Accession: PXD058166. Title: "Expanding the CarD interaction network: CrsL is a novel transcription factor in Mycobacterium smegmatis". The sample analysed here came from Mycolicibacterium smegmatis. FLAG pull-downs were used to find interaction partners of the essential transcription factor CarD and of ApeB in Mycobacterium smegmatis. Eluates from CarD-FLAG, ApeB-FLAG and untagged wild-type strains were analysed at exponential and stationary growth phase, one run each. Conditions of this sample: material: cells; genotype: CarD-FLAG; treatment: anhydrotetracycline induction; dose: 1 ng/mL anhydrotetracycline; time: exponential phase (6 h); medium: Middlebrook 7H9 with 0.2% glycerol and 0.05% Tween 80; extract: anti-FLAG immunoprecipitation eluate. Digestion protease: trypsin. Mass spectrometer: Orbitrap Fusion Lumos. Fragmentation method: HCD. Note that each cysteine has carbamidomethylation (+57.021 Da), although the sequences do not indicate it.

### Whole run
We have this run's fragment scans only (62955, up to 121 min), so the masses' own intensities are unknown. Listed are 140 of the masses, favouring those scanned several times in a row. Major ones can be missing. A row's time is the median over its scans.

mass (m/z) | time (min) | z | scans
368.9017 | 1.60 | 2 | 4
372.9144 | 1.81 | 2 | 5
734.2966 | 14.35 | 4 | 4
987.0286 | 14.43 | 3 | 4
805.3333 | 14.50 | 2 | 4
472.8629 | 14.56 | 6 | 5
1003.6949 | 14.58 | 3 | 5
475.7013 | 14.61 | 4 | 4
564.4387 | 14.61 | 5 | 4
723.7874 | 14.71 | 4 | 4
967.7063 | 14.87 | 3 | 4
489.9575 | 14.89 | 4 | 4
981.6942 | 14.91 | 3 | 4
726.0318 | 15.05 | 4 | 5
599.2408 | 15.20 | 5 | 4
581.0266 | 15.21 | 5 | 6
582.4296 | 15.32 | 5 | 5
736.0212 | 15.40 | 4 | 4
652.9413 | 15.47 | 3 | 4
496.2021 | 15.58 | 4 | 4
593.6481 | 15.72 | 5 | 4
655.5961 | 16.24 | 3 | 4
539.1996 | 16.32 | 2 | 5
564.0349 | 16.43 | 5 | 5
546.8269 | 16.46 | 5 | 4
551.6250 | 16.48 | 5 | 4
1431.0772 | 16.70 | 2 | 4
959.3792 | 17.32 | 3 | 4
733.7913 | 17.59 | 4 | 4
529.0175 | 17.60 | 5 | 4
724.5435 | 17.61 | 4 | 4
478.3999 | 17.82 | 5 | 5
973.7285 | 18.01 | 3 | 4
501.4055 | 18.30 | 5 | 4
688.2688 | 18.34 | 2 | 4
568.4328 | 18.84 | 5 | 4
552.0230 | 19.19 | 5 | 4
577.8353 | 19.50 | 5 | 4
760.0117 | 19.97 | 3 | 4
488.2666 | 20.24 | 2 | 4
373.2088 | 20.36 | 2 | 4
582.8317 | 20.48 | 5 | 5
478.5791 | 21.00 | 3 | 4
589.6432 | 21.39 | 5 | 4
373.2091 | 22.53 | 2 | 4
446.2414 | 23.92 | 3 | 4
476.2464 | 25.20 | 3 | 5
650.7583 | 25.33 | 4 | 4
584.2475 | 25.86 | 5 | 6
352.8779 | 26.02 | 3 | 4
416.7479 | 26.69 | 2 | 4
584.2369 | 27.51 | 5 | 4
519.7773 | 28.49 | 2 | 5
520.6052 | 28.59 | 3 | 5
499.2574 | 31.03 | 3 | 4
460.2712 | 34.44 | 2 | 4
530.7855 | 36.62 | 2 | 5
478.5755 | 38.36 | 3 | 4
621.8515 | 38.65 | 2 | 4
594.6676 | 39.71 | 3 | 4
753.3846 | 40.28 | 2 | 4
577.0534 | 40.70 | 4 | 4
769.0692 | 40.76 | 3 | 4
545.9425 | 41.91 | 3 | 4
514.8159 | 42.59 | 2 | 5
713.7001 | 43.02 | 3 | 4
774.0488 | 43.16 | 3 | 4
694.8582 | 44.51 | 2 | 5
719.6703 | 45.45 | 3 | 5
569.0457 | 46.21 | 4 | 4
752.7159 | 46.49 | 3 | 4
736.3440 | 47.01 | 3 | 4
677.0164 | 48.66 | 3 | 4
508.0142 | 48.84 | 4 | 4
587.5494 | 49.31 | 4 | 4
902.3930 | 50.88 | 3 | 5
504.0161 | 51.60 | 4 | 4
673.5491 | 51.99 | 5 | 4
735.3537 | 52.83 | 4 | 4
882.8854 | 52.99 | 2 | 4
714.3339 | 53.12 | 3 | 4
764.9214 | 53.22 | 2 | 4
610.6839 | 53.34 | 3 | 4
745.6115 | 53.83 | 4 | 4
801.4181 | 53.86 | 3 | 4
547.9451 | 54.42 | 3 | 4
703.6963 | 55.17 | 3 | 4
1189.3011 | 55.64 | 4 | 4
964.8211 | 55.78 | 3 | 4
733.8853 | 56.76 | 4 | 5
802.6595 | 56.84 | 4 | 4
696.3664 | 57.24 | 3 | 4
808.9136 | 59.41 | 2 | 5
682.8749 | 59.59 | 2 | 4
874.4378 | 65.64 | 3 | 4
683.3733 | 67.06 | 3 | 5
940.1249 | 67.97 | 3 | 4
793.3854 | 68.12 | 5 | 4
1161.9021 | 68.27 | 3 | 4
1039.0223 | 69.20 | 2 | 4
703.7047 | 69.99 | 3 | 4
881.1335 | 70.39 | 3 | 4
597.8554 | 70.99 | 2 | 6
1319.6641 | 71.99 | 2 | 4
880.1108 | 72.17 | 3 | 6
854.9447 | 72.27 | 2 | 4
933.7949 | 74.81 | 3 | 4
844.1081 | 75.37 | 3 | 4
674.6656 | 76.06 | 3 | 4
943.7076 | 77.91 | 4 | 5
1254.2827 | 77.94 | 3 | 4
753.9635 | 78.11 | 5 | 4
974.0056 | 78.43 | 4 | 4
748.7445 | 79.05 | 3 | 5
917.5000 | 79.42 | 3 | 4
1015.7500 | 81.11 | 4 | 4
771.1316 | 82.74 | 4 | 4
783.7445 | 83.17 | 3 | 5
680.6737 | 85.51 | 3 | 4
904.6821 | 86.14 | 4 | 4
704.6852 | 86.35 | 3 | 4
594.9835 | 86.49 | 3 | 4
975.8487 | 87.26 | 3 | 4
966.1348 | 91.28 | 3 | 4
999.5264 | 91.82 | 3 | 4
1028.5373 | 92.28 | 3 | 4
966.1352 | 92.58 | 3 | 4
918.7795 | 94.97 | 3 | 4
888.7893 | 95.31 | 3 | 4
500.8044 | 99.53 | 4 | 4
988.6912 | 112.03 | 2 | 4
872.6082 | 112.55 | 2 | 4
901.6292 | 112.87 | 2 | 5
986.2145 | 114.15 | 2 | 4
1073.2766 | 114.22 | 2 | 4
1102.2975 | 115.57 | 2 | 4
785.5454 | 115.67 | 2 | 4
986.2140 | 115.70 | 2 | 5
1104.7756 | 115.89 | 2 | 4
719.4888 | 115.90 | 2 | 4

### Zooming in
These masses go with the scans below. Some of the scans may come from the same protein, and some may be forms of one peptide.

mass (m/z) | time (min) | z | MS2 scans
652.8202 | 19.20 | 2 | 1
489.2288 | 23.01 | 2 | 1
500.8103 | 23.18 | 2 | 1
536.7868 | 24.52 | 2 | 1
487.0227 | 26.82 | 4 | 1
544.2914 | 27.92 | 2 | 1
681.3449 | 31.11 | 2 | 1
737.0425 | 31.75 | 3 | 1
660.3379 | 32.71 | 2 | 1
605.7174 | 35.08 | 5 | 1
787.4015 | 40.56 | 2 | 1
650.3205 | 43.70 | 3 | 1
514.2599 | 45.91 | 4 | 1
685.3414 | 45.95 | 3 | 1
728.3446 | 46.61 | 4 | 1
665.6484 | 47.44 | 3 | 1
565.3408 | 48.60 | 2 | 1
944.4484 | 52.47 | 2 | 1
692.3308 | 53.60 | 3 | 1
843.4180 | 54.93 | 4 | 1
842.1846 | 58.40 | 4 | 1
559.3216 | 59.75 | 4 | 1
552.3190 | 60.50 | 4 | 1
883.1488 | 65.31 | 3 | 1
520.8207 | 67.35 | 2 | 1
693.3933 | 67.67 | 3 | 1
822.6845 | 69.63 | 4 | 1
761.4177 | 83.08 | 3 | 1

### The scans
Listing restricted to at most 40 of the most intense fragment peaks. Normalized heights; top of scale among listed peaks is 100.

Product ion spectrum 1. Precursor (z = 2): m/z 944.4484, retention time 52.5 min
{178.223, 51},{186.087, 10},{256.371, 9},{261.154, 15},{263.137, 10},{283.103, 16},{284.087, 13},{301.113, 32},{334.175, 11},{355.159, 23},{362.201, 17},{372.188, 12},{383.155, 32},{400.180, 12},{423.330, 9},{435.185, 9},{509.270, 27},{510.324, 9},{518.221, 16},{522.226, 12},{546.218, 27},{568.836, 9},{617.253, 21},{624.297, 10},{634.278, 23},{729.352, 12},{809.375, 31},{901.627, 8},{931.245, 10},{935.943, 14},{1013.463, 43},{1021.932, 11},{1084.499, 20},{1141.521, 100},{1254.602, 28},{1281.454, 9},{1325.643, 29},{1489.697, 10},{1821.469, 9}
Assigned peaks: 261.154 y3, 362.201 y4, 509.270 y5, 624.297 y6, 809.375 y8, 1013.463 y10, 1084.499 y11, 1141.521 y12, 1254.602 y13, 1325.643 y14, 186.087 b2, 301.113 b3, 400.180 b4, 634.278 b6, 283.103 b3-H2O, 284.087 b3-NH3, 383.155 b4-NH3, 546.218 b5-NH3, 617.253 b6-NH3, 729.352 b7-H2O, 372.188 a4, 263.137 internal VY, 334.175 internal VYA, 435.185 internal GDVY
Best match: QGDVYAIGAGFGQDFTGGK - 0.99
From: LGFP repeat protein (MSMEG_2739, A0QVY4)

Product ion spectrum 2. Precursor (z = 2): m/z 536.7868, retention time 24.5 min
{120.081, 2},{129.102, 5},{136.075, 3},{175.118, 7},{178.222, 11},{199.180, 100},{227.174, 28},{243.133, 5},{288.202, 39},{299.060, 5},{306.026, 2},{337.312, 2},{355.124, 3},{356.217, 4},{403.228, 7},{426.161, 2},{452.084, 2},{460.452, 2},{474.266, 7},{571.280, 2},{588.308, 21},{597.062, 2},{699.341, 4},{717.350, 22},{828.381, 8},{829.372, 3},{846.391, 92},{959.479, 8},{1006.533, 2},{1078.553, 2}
Assigned peaks: 175.118 y1, 288.202 y2, 403.228 y3, 474.266 y4, 588.308 y5, 717.350 y6, 846.391 y7, 959.479 y8, 227.174 b2, 356.217 b3, 571.280 y5-NH3, 699.341 y6-H2O, 828.381 y7-H2O, 829.372 y7-NH3, 199.180 a2, 243.133 internal IE
Best match: LIEENADLR - 0.99
From: Cell wall synthesis protein Wag31 (wag31, A0R006)

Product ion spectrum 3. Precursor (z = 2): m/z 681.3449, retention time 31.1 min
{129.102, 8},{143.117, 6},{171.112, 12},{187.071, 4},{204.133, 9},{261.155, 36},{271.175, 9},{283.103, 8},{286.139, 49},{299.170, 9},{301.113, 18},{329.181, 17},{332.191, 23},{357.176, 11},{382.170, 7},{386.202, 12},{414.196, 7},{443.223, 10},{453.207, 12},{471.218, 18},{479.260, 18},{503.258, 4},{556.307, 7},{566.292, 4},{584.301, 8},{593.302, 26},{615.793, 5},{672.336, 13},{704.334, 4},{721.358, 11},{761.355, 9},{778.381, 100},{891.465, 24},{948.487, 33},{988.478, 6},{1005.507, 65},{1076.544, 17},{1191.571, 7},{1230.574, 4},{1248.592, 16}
Assigned peaks: 204.133 y2, 261.155 y3, 332.191 y4, 479.260 y5, 593.302 y6, 721.358 y7, 778.381 y8, 891.465 y9, 948.487 y10, 1005.507 y11, 503.258 y11++, 1076.544 y12, 1191.571 y13, 1248.592 y14, 171.112 b2, 286.139 b3, 357.176 b4, 414.196 b5, 471.218 b6, 584.301 b7, 129.102 y1-H2O, 704.334 y7-NH3, 761.355 y8-NH3, 988.478 y11-NH3, 1230.574 y14-H2O, 615.793 y14-H2O++, 453.207 b6-H2O, 566.292 b7-H2O, 143.117 a2, 329.181 a4, 386.202 a5, 443.223 a6, 556.307 a7, 672.336 precursor-H2O++, 187.071 internal DA, 299.170 internal LGQ, 301.113 internal GDAG
Best match: IGDAGGLGQNFAGGK - 0.99
From: LGFP repeat protein (MSMEG_2739, A0QVY4)

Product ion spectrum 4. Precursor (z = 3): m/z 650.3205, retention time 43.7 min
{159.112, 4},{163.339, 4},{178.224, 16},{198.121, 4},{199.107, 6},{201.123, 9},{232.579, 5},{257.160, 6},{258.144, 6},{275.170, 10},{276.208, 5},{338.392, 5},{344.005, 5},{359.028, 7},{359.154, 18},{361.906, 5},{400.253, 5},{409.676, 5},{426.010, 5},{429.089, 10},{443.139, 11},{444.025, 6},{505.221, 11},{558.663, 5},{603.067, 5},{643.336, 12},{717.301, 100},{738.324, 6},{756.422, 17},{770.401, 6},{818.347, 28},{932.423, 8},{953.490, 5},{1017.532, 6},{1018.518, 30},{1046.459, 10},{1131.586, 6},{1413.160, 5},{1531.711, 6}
Assigned peaks: 275.170 y2, 505.221 y4, 717.301 y6, 359.154 y6++, 818.347 y7, 409.676 y7++, 1046.459 y9, 400.253 b4, 643.336 b7, 756.422 b8, 1018.518 b10, 257.160 y2-H2O, 258.144 y2-NH3, 738.324 y13-NH3++, 199.107 internal TP, 443.139 internal PDDD
Best match: LKASGADLFDLTPDDDQK - 0.99
From: Acyl-CoA dehydrogenase (fadE24, I7FZC5)

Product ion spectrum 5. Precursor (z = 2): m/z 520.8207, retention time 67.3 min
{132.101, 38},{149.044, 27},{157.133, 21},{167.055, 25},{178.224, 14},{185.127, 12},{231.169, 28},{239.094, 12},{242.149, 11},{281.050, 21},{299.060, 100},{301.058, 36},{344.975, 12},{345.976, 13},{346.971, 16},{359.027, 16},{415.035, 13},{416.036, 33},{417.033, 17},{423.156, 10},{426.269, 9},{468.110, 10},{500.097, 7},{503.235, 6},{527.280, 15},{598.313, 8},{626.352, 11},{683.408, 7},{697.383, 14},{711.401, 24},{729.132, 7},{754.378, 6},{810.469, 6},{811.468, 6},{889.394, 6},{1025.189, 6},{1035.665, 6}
Assigned peaks: 132.101 y1, 231.169 y2, 185.127 b2, 242.149 b3, 426.269 b5, 711.401 b8, 810.469 b9, 157.133 a2, 683.408 a8
Best match: AIGIAEGVVVI - 0.99
From: Acyl-CoA dehydrogenase (fadE24, I7FZC5)

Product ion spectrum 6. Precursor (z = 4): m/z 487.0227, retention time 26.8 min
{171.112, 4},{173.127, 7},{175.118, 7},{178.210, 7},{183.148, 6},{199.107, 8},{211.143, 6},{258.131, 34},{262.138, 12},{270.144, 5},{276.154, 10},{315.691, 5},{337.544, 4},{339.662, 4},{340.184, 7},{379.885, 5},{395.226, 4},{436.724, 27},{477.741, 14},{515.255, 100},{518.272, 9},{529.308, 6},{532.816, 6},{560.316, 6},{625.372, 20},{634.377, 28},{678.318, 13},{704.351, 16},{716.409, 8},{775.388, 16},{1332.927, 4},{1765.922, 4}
Assigned peaks: 175.118 y1, 515.255 y4, 258.131 y4++, 678.318 y5, 339.662 y5++, 529.308 b9++, 634.377 b11++, 625.372 b11-H2O++, 171.112 internal TP-CO, 183.148 internal PL-CO, 199.107 internal TP, 211.143 internal PL
Best match: KRPEFGKLTPLYPNER - 0.90
From: Transcription termination factor Rho (rho, I7G6F1)

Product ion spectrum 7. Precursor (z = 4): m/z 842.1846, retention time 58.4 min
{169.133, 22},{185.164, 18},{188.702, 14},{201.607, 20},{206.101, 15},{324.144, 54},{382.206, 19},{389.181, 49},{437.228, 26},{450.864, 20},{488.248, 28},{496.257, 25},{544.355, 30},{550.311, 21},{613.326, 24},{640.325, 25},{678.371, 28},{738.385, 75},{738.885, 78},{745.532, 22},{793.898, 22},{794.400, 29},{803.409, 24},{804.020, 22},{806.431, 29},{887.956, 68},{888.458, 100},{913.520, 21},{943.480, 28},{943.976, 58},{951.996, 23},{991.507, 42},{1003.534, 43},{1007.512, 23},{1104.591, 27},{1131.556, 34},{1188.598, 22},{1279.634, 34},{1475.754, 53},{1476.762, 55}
Assigned peaks: 544.355 y4, 1003.534 y8, 1279.634 y10, 640.325 y10++, 1475.754 y12, 738.385 y12++, 887.956 y15++, 951.996 y16++, 1131.556 y20++, 324.144 b2, 437.228 b3, 550.311 b4, 678.371 b5, 806.431 b6, 991.507 b8, 496.257 b8++, 1104.591 b9, 793.898 y13-H2O++, 794.400 y13-NH3++, 943.480 y16-NH3++, 1007.512 y17-NH3++, 738.885 y12++ isotope, 888.458 y15++ isotope, 943.976 y16-NH3++ isotope, 1476.762 y12 isotope
Best match: WHLLQQQGLSGSQQGLEPVFEACLDQLRK - 0.90

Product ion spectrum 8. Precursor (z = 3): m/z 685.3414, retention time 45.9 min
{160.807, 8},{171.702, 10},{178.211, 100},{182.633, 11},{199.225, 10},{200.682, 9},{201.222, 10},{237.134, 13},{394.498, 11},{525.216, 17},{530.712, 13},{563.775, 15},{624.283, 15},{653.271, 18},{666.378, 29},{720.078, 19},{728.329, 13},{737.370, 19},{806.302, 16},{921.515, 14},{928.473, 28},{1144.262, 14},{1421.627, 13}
Assigned peaks: 666.378 y6, 928.473 y8, 525.216 b4, 624.283 b5, 737.370 b6, 563.775 b9++
Best match: SYHHVLFNQDFTSFALK - 0.90
From: Extracellular solute-binding protein, family protein 5, putative (MSMEG_0643, A0QQ65)

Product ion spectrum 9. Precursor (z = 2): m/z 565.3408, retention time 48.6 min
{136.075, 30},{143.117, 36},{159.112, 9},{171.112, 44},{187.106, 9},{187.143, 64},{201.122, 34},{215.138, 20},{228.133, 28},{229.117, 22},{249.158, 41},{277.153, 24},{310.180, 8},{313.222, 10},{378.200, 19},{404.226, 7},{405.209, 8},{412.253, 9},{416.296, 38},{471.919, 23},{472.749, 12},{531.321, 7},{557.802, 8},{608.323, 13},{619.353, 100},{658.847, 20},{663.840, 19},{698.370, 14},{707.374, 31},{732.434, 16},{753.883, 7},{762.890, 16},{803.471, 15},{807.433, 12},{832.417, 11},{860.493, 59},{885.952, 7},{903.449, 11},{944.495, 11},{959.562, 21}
Assigned peaks: 619.353 y5, 310.180 y5++, 732.434 y6, 803.471 y7, 860.493 y8, 959.562 y9, 171.112 b2, 143.117 a2, 228.133 internal VGA
Best match: AVVGALPFVTR - 0.99
From: MaoC-like dehydratase (MSMEI_0364, I7F5F7)
Looks chimeric with: TIYILDEPTTGLHFEDIRK (4+), giving 215.138 b2, 378.200 b3, 416.296 y3, 531.321 y4, 807.433 y6, 944.495 y7

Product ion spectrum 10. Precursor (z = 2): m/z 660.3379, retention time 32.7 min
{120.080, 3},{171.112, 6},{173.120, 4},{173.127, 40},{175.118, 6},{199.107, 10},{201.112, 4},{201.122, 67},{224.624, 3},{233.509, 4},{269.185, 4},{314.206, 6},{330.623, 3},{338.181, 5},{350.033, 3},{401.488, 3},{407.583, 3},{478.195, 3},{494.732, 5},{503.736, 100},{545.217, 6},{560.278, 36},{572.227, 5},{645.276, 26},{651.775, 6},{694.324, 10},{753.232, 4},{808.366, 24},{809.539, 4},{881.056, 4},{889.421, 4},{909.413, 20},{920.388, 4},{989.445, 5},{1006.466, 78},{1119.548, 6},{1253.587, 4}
Assigned peaks: 175.118 y1, 694.324 y6, 808.366 y7, 909.413 y8, 1006.466 y9, 503.736 y9++, 1119.548 y10, 560.278 y10++, 201.122 b2, 314.206 b3, 989.445 y9-NH3, 494.732 y9-H2O++, 173.127 a2, 171.112 internal PT-CO, 199.107 internal PT, 120.080 immonium F
Best match: SILPTNGNNFSR - 0.99
From: Extracellular solute-binding protein, family protein 5, putative (MSMEG_0643, A0QQ65)

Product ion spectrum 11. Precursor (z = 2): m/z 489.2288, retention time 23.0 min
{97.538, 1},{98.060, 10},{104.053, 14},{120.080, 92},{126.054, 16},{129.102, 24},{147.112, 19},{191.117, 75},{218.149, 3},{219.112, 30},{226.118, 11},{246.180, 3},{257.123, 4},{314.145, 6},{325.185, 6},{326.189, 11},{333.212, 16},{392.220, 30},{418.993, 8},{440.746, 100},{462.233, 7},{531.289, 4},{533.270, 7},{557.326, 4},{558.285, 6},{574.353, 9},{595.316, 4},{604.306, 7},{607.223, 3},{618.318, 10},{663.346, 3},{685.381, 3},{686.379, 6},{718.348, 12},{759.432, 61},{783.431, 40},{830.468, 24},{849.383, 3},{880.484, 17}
Assigned peaks: 147.112 y1, 462.233 y3, 533.270 y4, 604.306 y5, 718.348 y6, 849.383 y7, 129.102 y1-H2O, 104.053 immonium M
Best match: GAMNAAWEK - 0.90
From: LGFP repeat protein (MSMEG_2739, A0QVY4)
Looks chimeric with: FAGQQLSVK (2+), giving 219.112 b2, 246.180 y2, 333.212 y3, 574.353 y5, 759.432 y7, 830.468 y8

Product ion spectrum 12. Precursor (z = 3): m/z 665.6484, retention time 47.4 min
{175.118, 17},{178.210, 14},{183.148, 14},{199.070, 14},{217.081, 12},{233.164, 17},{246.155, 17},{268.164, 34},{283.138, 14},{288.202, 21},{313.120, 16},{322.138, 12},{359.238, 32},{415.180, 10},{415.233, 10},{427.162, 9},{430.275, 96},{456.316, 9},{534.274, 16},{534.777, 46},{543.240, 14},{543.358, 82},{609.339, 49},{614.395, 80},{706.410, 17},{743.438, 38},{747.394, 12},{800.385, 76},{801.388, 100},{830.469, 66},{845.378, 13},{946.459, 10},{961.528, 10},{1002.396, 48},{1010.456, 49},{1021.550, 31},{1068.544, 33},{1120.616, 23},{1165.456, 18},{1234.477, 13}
Assigned peaks: 175.118 y1, 246.155 y2, 359.238 y3, 430.275 y4, 543.358 y5, 614.395 y6, 743.438 y7, 830.469 y8, 415.180 b4, 543.240 b6, 1002.396 b10, 1165.456 b11, 1234.477 b12-H2O, 199.070 internal TD-H2O, 217.081 internal TD
Best match: LGEDGATDQDYSEAIALAR - 0.99
From: Acyl-CoA dehydrogenase (fadE24, I7FZC5)
Looks chimeric with: IPVDSIYSPVLK (2+), giving 456.316 y4, 706.410 y6, 1021.550 y9, 1120.616 y10

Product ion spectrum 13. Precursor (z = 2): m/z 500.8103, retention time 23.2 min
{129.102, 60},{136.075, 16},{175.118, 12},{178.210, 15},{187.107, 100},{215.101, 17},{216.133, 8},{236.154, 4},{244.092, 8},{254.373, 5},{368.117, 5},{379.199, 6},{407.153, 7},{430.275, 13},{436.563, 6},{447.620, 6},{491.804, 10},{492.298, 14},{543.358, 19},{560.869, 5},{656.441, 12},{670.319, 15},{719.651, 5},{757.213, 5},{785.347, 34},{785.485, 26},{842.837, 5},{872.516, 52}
Assigned peaks: 175.118 y1, 430.275 y4, 543.358 y5, 656.441 y6, 785.485 y7, 872.516 y8, 216.133 b2, 491.804 precursor-H2O++, 492.298 precursor-NH3++
Best match: KSELIAAIR - 0.99
From: Transcription termination factor Rho (rho, I7G6F1)

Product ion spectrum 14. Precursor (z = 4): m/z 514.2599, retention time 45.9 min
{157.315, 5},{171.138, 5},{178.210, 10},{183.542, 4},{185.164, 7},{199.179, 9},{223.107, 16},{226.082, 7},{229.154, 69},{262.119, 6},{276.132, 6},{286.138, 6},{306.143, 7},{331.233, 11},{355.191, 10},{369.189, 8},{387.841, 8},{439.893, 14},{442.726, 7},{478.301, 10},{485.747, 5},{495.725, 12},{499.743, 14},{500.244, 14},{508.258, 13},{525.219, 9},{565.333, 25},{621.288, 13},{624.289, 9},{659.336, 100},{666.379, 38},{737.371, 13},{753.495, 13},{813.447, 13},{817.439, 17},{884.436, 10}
The same neutral mass as scan 8, at another charge and at about the same time. The peaks in common include scan 8's b4, b5, b6 and y6.
Assigned peaks: 331.233 y3, 478.301 y4, 565.333 y5, 666.379 y6, 813.447 y7, 525.219 b4, 624.289 b5, 737.371 b6, 369.189 b6++, 884.436 b7, 442.726 b7++, 499.743 b8++, 621.288 b10++, 223.107 a2, 262.119 internal FN, 306.143 internal SFA, 500.244 b8++ isotope
Best match: SYHHVLFNQDFTSFALK - 0.99
From: Extracellular solute-binding protein, family protein 5, putative (MSMEG_0643, A0QQ65)

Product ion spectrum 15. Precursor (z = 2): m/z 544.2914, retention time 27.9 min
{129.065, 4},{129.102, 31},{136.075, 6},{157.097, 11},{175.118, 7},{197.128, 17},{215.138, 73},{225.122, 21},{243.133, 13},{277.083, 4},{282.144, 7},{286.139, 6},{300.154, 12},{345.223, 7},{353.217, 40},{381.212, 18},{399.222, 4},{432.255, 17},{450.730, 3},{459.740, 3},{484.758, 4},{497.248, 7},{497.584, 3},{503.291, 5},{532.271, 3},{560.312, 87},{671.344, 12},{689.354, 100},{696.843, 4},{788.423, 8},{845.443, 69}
Assigned peaks: 175.118 y1, 345.223 y3, 432.255 y4, 503.291 y5, 560.312 y6, 689.354 y7, 788.423 y8, 845.443 y9, 243.133 b2, 300.154 b3, 399.222 b4, 671.344 y7-H2O, 225.122 b2-H2O, 282.144 b3-H2O, 381.212 b4-H2O, 215.138 a2, 129.065 internal GA, 129.102 internal GV-CO, 157.097 internal GV, 286.139 internal GVE
Best match: EIGVEGASGLR - 0.99
From: Transcription termination factor Rho (rho, I7G6F1)

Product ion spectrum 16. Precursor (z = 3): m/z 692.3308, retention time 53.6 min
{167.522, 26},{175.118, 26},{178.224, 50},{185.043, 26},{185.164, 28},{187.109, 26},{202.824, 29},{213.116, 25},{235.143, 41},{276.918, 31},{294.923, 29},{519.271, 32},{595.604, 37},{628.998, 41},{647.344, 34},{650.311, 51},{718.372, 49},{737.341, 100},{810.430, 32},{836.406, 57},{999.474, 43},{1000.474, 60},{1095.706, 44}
Assigned peaks: 175.118 y1, 519.271 y4, 737.341 y6, 836.406 y7, 999.474 y8, 650.311 b7, 1000.474 y8 isotope
Best match: TSGYLAGPNDVYVSMNMVR selected as M+1 - 0.90
From: Transcription termination factor Rho (rho, I7G6F1)

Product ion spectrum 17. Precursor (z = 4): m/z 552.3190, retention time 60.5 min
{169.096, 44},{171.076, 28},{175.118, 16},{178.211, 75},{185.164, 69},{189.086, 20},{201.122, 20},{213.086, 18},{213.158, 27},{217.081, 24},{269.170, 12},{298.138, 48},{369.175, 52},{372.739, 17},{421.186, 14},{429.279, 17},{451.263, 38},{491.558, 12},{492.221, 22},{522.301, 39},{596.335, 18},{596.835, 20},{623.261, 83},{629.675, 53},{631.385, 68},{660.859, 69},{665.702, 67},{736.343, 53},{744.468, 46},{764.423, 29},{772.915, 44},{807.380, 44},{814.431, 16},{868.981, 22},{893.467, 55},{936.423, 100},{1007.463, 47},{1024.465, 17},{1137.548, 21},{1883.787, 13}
Assigned peaks: 631.385 y5, 744.468 y6, 372.739 y6++, 429.279 y7++, 868.981 y15++, 213.158 b2, 185.164 a2
Best match: VLSGLDSHQAIDLLISQLRK - 0.90
From: Transcription termination factor Rho (rho, I7G6F1)

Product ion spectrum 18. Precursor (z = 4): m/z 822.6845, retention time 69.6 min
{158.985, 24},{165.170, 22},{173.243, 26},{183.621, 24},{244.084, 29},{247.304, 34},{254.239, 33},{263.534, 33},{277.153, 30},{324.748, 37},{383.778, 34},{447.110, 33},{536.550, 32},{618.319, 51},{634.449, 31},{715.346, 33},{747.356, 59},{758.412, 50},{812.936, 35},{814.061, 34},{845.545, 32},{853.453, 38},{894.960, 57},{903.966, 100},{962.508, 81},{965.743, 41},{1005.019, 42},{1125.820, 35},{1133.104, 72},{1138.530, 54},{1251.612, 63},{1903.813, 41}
Assigned peaks: no assignments
Best match: unidentified

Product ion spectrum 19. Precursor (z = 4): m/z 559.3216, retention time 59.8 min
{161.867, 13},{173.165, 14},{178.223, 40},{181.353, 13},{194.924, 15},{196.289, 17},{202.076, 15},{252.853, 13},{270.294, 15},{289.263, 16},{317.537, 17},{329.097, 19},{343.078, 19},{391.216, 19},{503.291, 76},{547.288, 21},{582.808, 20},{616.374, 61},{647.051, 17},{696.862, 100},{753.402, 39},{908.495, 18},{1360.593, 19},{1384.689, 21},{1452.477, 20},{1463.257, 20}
Assigned peaks: 503.291 y4, 616.374 y5, 547.288 b10++, 582.808 b11++, 696.862 b13++, 753.402 b14++
Best match: RVLSGLDSHQAIDLLISQLR - 0.90
From: Transcription termination factor Rho (rho, I7G6F1)

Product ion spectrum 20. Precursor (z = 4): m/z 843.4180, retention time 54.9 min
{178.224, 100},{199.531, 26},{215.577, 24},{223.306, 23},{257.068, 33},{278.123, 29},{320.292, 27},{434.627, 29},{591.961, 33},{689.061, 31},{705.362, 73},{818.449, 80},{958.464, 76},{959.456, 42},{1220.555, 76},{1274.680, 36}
Assigned peaks: 958.464 y9, 1220.555 y22++, 705.362 b6, 818.449 b7
Best match: LHPTQQILPPGMPGYEEFTLYPGPDMDKAK - 0.60
From: Extracellular solute-binding protein, family protein 5, putative (MSMEG_0643, A0QQ65), if the peptide is right

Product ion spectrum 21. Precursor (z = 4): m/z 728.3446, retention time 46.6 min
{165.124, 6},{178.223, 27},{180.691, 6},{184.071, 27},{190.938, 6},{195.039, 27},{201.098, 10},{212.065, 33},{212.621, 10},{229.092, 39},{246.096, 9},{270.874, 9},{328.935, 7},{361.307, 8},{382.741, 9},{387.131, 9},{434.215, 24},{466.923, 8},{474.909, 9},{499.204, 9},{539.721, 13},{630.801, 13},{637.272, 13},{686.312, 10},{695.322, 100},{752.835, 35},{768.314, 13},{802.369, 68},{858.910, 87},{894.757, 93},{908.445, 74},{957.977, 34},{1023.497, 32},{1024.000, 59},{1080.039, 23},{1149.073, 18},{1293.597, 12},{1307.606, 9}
Assigned peaks: 434.215 y3, 630.801 y10++, 695.322 y11++, 752.835 y12++, 802.369 y13++, 858.910 y14++, 908.445 y15++, 957.977 y16++, 1023.497 y17++, 1080.039 y18++, 894.757 y22+++, 229.092 b2, 1307.606 b11, 686.312 y11-H2O++, 212.065 b2-NH3, 539.721 b9-NH3++, 201.098 a2, 387.131 internal PEC, 637.272 internal PECHL, 768.314 internal PECHLM, 1024.000 y17++ isotope
Best match: NNPECHLMVVLVDERPEEVTDMQR - 0.90
From: Transcription termination factor Rho (rho, I7G6F1)

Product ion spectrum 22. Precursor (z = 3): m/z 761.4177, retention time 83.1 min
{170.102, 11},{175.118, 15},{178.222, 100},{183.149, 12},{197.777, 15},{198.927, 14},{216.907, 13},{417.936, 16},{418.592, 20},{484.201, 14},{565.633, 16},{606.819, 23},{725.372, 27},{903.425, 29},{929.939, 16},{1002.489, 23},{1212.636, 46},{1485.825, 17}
Assigned peaks: 175.118 y1, 903.425 y7, 1002.489 y8, 1212.636 y10, 606.819 y10++, 725.372 b8-H2O
Best match: TATDIGLALITPIVGQEWLDR - 0.60
From: Acyl-CoA dehydrogenase (fadE24, I7FZC5), if the peptide is right

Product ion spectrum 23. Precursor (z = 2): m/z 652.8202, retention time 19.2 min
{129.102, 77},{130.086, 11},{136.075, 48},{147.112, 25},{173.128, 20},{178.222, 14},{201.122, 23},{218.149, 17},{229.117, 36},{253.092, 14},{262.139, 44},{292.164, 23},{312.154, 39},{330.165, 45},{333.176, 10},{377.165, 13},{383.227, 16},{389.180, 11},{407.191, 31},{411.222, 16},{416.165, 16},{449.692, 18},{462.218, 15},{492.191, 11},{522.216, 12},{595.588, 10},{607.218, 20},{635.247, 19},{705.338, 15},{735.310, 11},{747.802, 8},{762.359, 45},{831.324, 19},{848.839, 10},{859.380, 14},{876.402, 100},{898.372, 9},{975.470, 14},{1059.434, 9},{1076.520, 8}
Assigned peaks: 147.112 y1, 218.149 y2, 333.176 y3, 462.218 y4, 705.338 y7, 762.359 y8, 876.402 y9, 975.470 y10, 1076.520 y11, 229.117 b2, 330.165 b3, 129.102 y1-H2O, 130.086 y1-NH3, 859.380 y9-NH3, 312.154 b3-H2O, 411.222 b4-H2O, 201.122 a2
Best match: LDTVNGGSVEDAK - 0.99
From: Transcription termination factor Rho (rho, I7G6F1)

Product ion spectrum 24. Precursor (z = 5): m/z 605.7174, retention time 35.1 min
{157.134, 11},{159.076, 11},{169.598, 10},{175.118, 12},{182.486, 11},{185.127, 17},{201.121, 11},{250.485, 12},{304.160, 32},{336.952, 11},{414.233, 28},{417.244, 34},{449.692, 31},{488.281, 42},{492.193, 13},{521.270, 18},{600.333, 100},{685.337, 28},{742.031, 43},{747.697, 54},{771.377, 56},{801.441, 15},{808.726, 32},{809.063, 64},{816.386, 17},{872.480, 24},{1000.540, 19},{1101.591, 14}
Assigned peaks: 175.118 y1, 304.160 y2, 417.244 y3, 488.281 y4, 801.441 y7, 872.480 y8, 1000.540 y9, 1101.591 y10, 747.697 y20+++, 771.377 y21+++, 600.333 b6, 742.031 b21+++, 808.726 b23+++, 157.134 internal IA-CO, 159.076 internal AS, 185.127 internal IA, 414.233 internal VKGE, 809.063 b23+++ isotope
Best match: SVKGEVIASTFDRPPSDHTQAAELAIER - 0.90
From: Transcription termination factor Rho (rho, I7G6F1)

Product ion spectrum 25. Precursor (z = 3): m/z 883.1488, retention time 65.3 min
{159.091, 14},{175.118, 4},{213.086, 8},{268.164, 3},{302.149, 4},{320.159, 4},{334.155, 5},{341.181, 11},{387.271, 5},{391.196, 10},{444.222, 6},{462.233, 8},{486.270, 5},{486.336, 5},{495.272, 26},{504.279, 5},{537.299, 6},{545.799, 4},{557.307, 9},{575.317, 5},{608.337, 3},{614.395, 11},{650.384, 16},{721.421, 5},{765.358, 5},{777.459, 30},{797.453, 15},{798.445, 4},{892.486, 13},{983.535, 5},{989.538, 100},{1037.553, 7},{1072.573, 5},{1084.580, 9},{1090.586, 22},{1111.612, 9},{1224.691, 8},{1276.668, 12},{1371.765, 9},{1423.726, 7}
Assigned peaks: 175.118 y1, 387.271 y3, 486.336 y4, 614.395 y6, 777.459 y7, 892.486 y8, 989.538 y9, 495.272 y9++, 1090.586 y10, 545.799 y10++, 1276.668 y11, 1423.726 y12, 1072.573 y19++, 504.279 b5, 575.317 b6, 1111.612 b11, 1224.691 b12, 1371.765 b13, 268.164 b3-H2O, 486.270 b5-H2O, 557.307 b6-H2O, 213.086 internal PD, 302.149 internal ATF-H2O, 320.159 internal ATF, 334.155 internal FW, 341.181 internal PDK, 391.196 internal ATFA, 537.299 internal PDKPV, 650.384 internal PDKPVI, 159.091 immonium W
Best match: IATFAAPDKPVIFWTPDYGAVIVR - 0.99
From: LGFP repeat protein (MSMEG_2739, A0QVY4)

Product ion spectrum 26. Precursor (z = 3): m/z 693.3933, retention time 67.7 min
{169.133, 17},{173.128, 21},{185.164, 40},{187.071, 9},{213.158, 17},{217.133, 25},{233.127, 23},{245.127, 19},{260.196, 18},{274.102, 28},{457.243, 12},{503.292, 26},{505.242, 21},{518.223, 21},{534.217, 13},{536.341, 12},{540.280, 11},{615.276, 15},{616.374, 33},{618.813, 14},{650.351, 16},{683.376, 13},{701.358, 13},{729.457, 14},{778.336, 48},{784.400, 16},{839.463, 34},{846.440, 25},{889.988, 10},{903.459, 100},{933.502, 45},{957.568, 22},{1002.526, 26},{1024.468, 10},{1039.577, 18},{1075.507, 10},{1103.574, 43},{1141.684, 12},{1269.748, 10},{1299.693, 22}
Relative to scan 17, this peptide measures about 128.09 Da lighter. Recurring here: that scan's b2. Moved by the same mass: that scan's y5 to 503.292 (y4 here), y6 to 616.374 (y5 here).
Assigned peaks: 503.292 y4, 616.374 y5, 729.457 y6, 957.568 y8, 1141.684 y10, 1269.748 y11, 889.988 y16++, 933.502 y17++, 213.158 b2, 618.813 b12++, 1103.574 b11-H2O, 185.164 a2, 1039.577 precursor++
Best match: VLSGLDSHQAIDLLISQLR - 0.99
From: Transcription termination factor Rho (rho, I7G6F1)
Looks chimeric with: SGEPFPYPVTVGYM(ox)YILK (3+), giving 260.196 y2, 274.102 b3, 518.223 b5, 536.341 y4, 615.276 b6, 683.376 y5, 778.336 b7, 846.440 y6, 903.459 y7, 1002.526 y8, 1075.507 b10, 1299.693 y11

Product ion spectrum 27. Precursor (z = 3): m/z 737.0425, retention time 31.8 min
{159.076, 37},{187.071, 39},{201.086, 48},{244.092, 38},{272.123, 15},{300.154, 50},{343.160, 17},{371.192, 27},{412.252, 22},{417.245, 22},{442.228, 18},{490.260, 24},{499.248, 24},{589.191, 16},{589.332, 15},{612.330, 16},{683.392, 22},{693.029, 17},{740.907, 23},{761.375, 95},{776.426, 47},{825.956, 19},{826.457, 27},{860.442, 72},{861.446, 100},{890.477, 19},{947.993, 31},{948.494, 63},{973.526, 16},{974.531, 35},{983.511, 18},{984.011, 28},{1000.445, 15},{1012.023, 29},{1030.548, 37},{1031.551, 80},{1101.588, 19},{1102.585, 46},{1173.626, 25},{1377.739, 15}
Assigned peaks: 490.260 y4, 589.332 y5, 683.392 y12++, 740.907 y13++, 776.426 y14++, 825.956 y15++, 890.477 y16++, 947.993 y17++, 983.511 y18++, 1012.023 y19++, 187.071 b2, 244.092 b3, 159.076 a2, 300.154 internal EVA, 826.457 y15++ isotope, 948.494 y17++ isotope, 984.011 y18++ isotope
Best match: DAGADEVADAHVDKIIVTQNK - 0.99
From: Extracellular solute-binding protein, family protein 5, putative (MSMEG_0643, A0QQ65)

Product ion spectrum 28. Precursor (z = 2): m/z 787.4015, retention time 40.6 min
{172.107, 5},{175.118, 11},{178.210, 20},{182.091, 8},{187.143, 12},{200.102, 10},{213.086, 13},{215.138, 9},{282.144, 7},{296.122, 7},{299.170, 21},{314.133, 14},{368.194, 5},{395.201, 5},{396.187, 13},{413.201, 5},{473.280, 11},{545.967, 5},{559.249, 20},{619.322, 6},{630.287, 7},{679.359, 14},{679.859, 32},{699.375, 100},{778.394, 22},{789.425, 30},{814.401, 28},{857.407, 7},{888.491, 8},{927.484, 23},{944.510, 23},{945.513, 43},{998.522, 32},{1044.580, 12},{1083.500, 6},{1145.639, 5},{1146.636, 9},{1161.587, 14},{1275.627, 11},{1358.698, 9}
Assigned peaks: 175.118 y1, 473.280 y4, 699.375 y6, 814.401 y7, 927.484 y8, 998.522 y9, 1161.587 y10, 1275.627 y11, 200.102 b2, 299.170 b3, 182.091 b2-H2O, 282.144 b3-NH3, 395.201 b4-H2O, 396.187 b4-NH3, 559.249 b5-NH3, 630.287 b6-NH3, 857.407 b8-H2O, 1083.500 b10-H2O, 172.107 a2, 778.394 precursor-H2O++, 213.086 internal DP
Best match: QAVNYAIDPEALNR - 0.99
From: Extracellular solute-binding protein, family protein 5, putative (MSMEG_0643, A0QQ65)

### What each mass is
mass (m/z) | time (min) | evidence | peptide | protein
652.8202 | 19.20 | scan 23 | LDTVNGGSVEDAK | rho
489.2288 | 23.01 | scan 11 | GAMNAAWEK | LGFP repeat protein (A0QVY4)
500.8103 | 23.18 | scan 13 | KSELIAAIR | rho
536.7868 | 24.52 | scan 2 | LIEENADLR | wag31
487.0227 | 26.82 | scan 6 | KRPEFGKLTPLYPNER | rho
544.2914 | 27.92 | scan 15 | EIGVEGASGLR | rho
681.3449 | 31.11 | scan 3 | IGDAGGLGQNFAGGK | LGFP repeat protein (A0QVY4)
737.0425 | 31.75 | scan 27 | DAGADEVADAHVDKIIVTQNK | Extracellular solute-binding protein, family protein 5, putative (A0QQ65)
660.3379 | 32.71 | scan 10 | SILPTNGNNFSR | Extracellular solute-binding protein, family protein 5, putative (A0QQ65)
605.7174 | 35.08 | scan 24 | SVKGEVIASTFDRPPSDHTQAAELAIER | rho
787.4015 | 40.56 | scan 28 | QAVNYAIDPEALNR | Extracellular solute-binding protein, family protein 5, putative (A0QQ65)
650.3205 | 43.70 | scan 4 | LKASGADLFDLTPDDDQK | fadE24
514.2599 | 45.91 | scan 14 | SYHHVLFNQDFTSFALK | Extracellular solute-binding protein, family protein 5, putative (A0QQ65)
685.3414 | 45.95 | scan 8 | SYHHVLFNQDFTSFALK | Extracellular solute-binding protein, family protein 5, putative (A0QQ65)
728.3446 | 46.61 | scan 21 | NNPECHLMVVLVDERPEEVTDMQR | rho
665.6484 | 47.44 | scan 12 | LGEDGATDQDYSEAIALAR | fadE24
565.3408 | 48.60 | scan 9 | AVVGALPFVTR | MaoC-like dehydratase (I7F5F7)
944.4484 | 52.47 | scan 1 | QGDVYAIGAGFGQDFTGGK | LGFP repeat protein (A0QVY4)
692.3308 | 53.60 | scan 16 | TSGYLAGPNDVYVSMNMVR selected as M+1 | rho
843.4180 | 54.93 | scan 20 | LHPTQQILPPGMPGYEEFTLYPGPDMDKAK (uncertain) | Extracellular solute-binding protein, family protein 5, putative (A0QQ65), if the peptide is right
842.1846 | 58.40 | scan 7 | WHLLQQQGLSGSQQGLEPVFEACLDQLRK | -
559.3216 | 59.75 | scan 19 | RVLSGLDSHQAIDLLISQLR | rho
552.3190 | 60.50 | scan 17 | VLSGLDSHQAIDLLISQLRK | rho
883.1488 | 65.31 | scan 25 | IATFAAPDKPVIFWTPDYGAVIVR | LGFP repeat protein (A0QVY4)
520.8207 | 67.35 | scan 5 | AIGIAEGVVVI | fadE24
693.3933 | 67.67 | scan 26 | VLSGLDSHQAIDLLISQLR | rho
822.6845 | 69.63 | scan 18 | not assigned | -
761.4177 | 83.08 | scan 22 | TATDIGLALITPIVGQEWLDR (uncertain) | fadE24, if the peptide is right

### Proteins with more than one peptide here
- Scans 1, 3, 11 and 25: 4 peptides of LGFP repeat protein (MSMEG_2739, A0QVY4). These scans cover residues 63-81, 249-263 and 311-343 of its 811 residues.
- Scans 4, 5 and 12: 3 peptides of Acyl-CoA dehydrogenase (fadE24, I7FZC5). These scans cover residues 94-111, 322-340 and 455-465 of its 465 residues. Scan 22 may belong here too.
- Scans 6, 13, 15, 16, 17, 19, 21, 23, 24 and 26: 10 peptides of Transcription termination factor Rho (rho, I7G6F1). These scans cover residues 70-89, 322-340, 377-405, 456-507 and 643-663 of its 685 residues.
- Scans 8, 10, 14, 27 and 28: 4 peptides of Extracellular solute-binding protein, family protein 5, putative (MSMEG_0643, A0QQ65). These scans cover residues 243-263, 327-340, 464-475 and 535-551 of its 551 residues. Scan 20 may belong here too.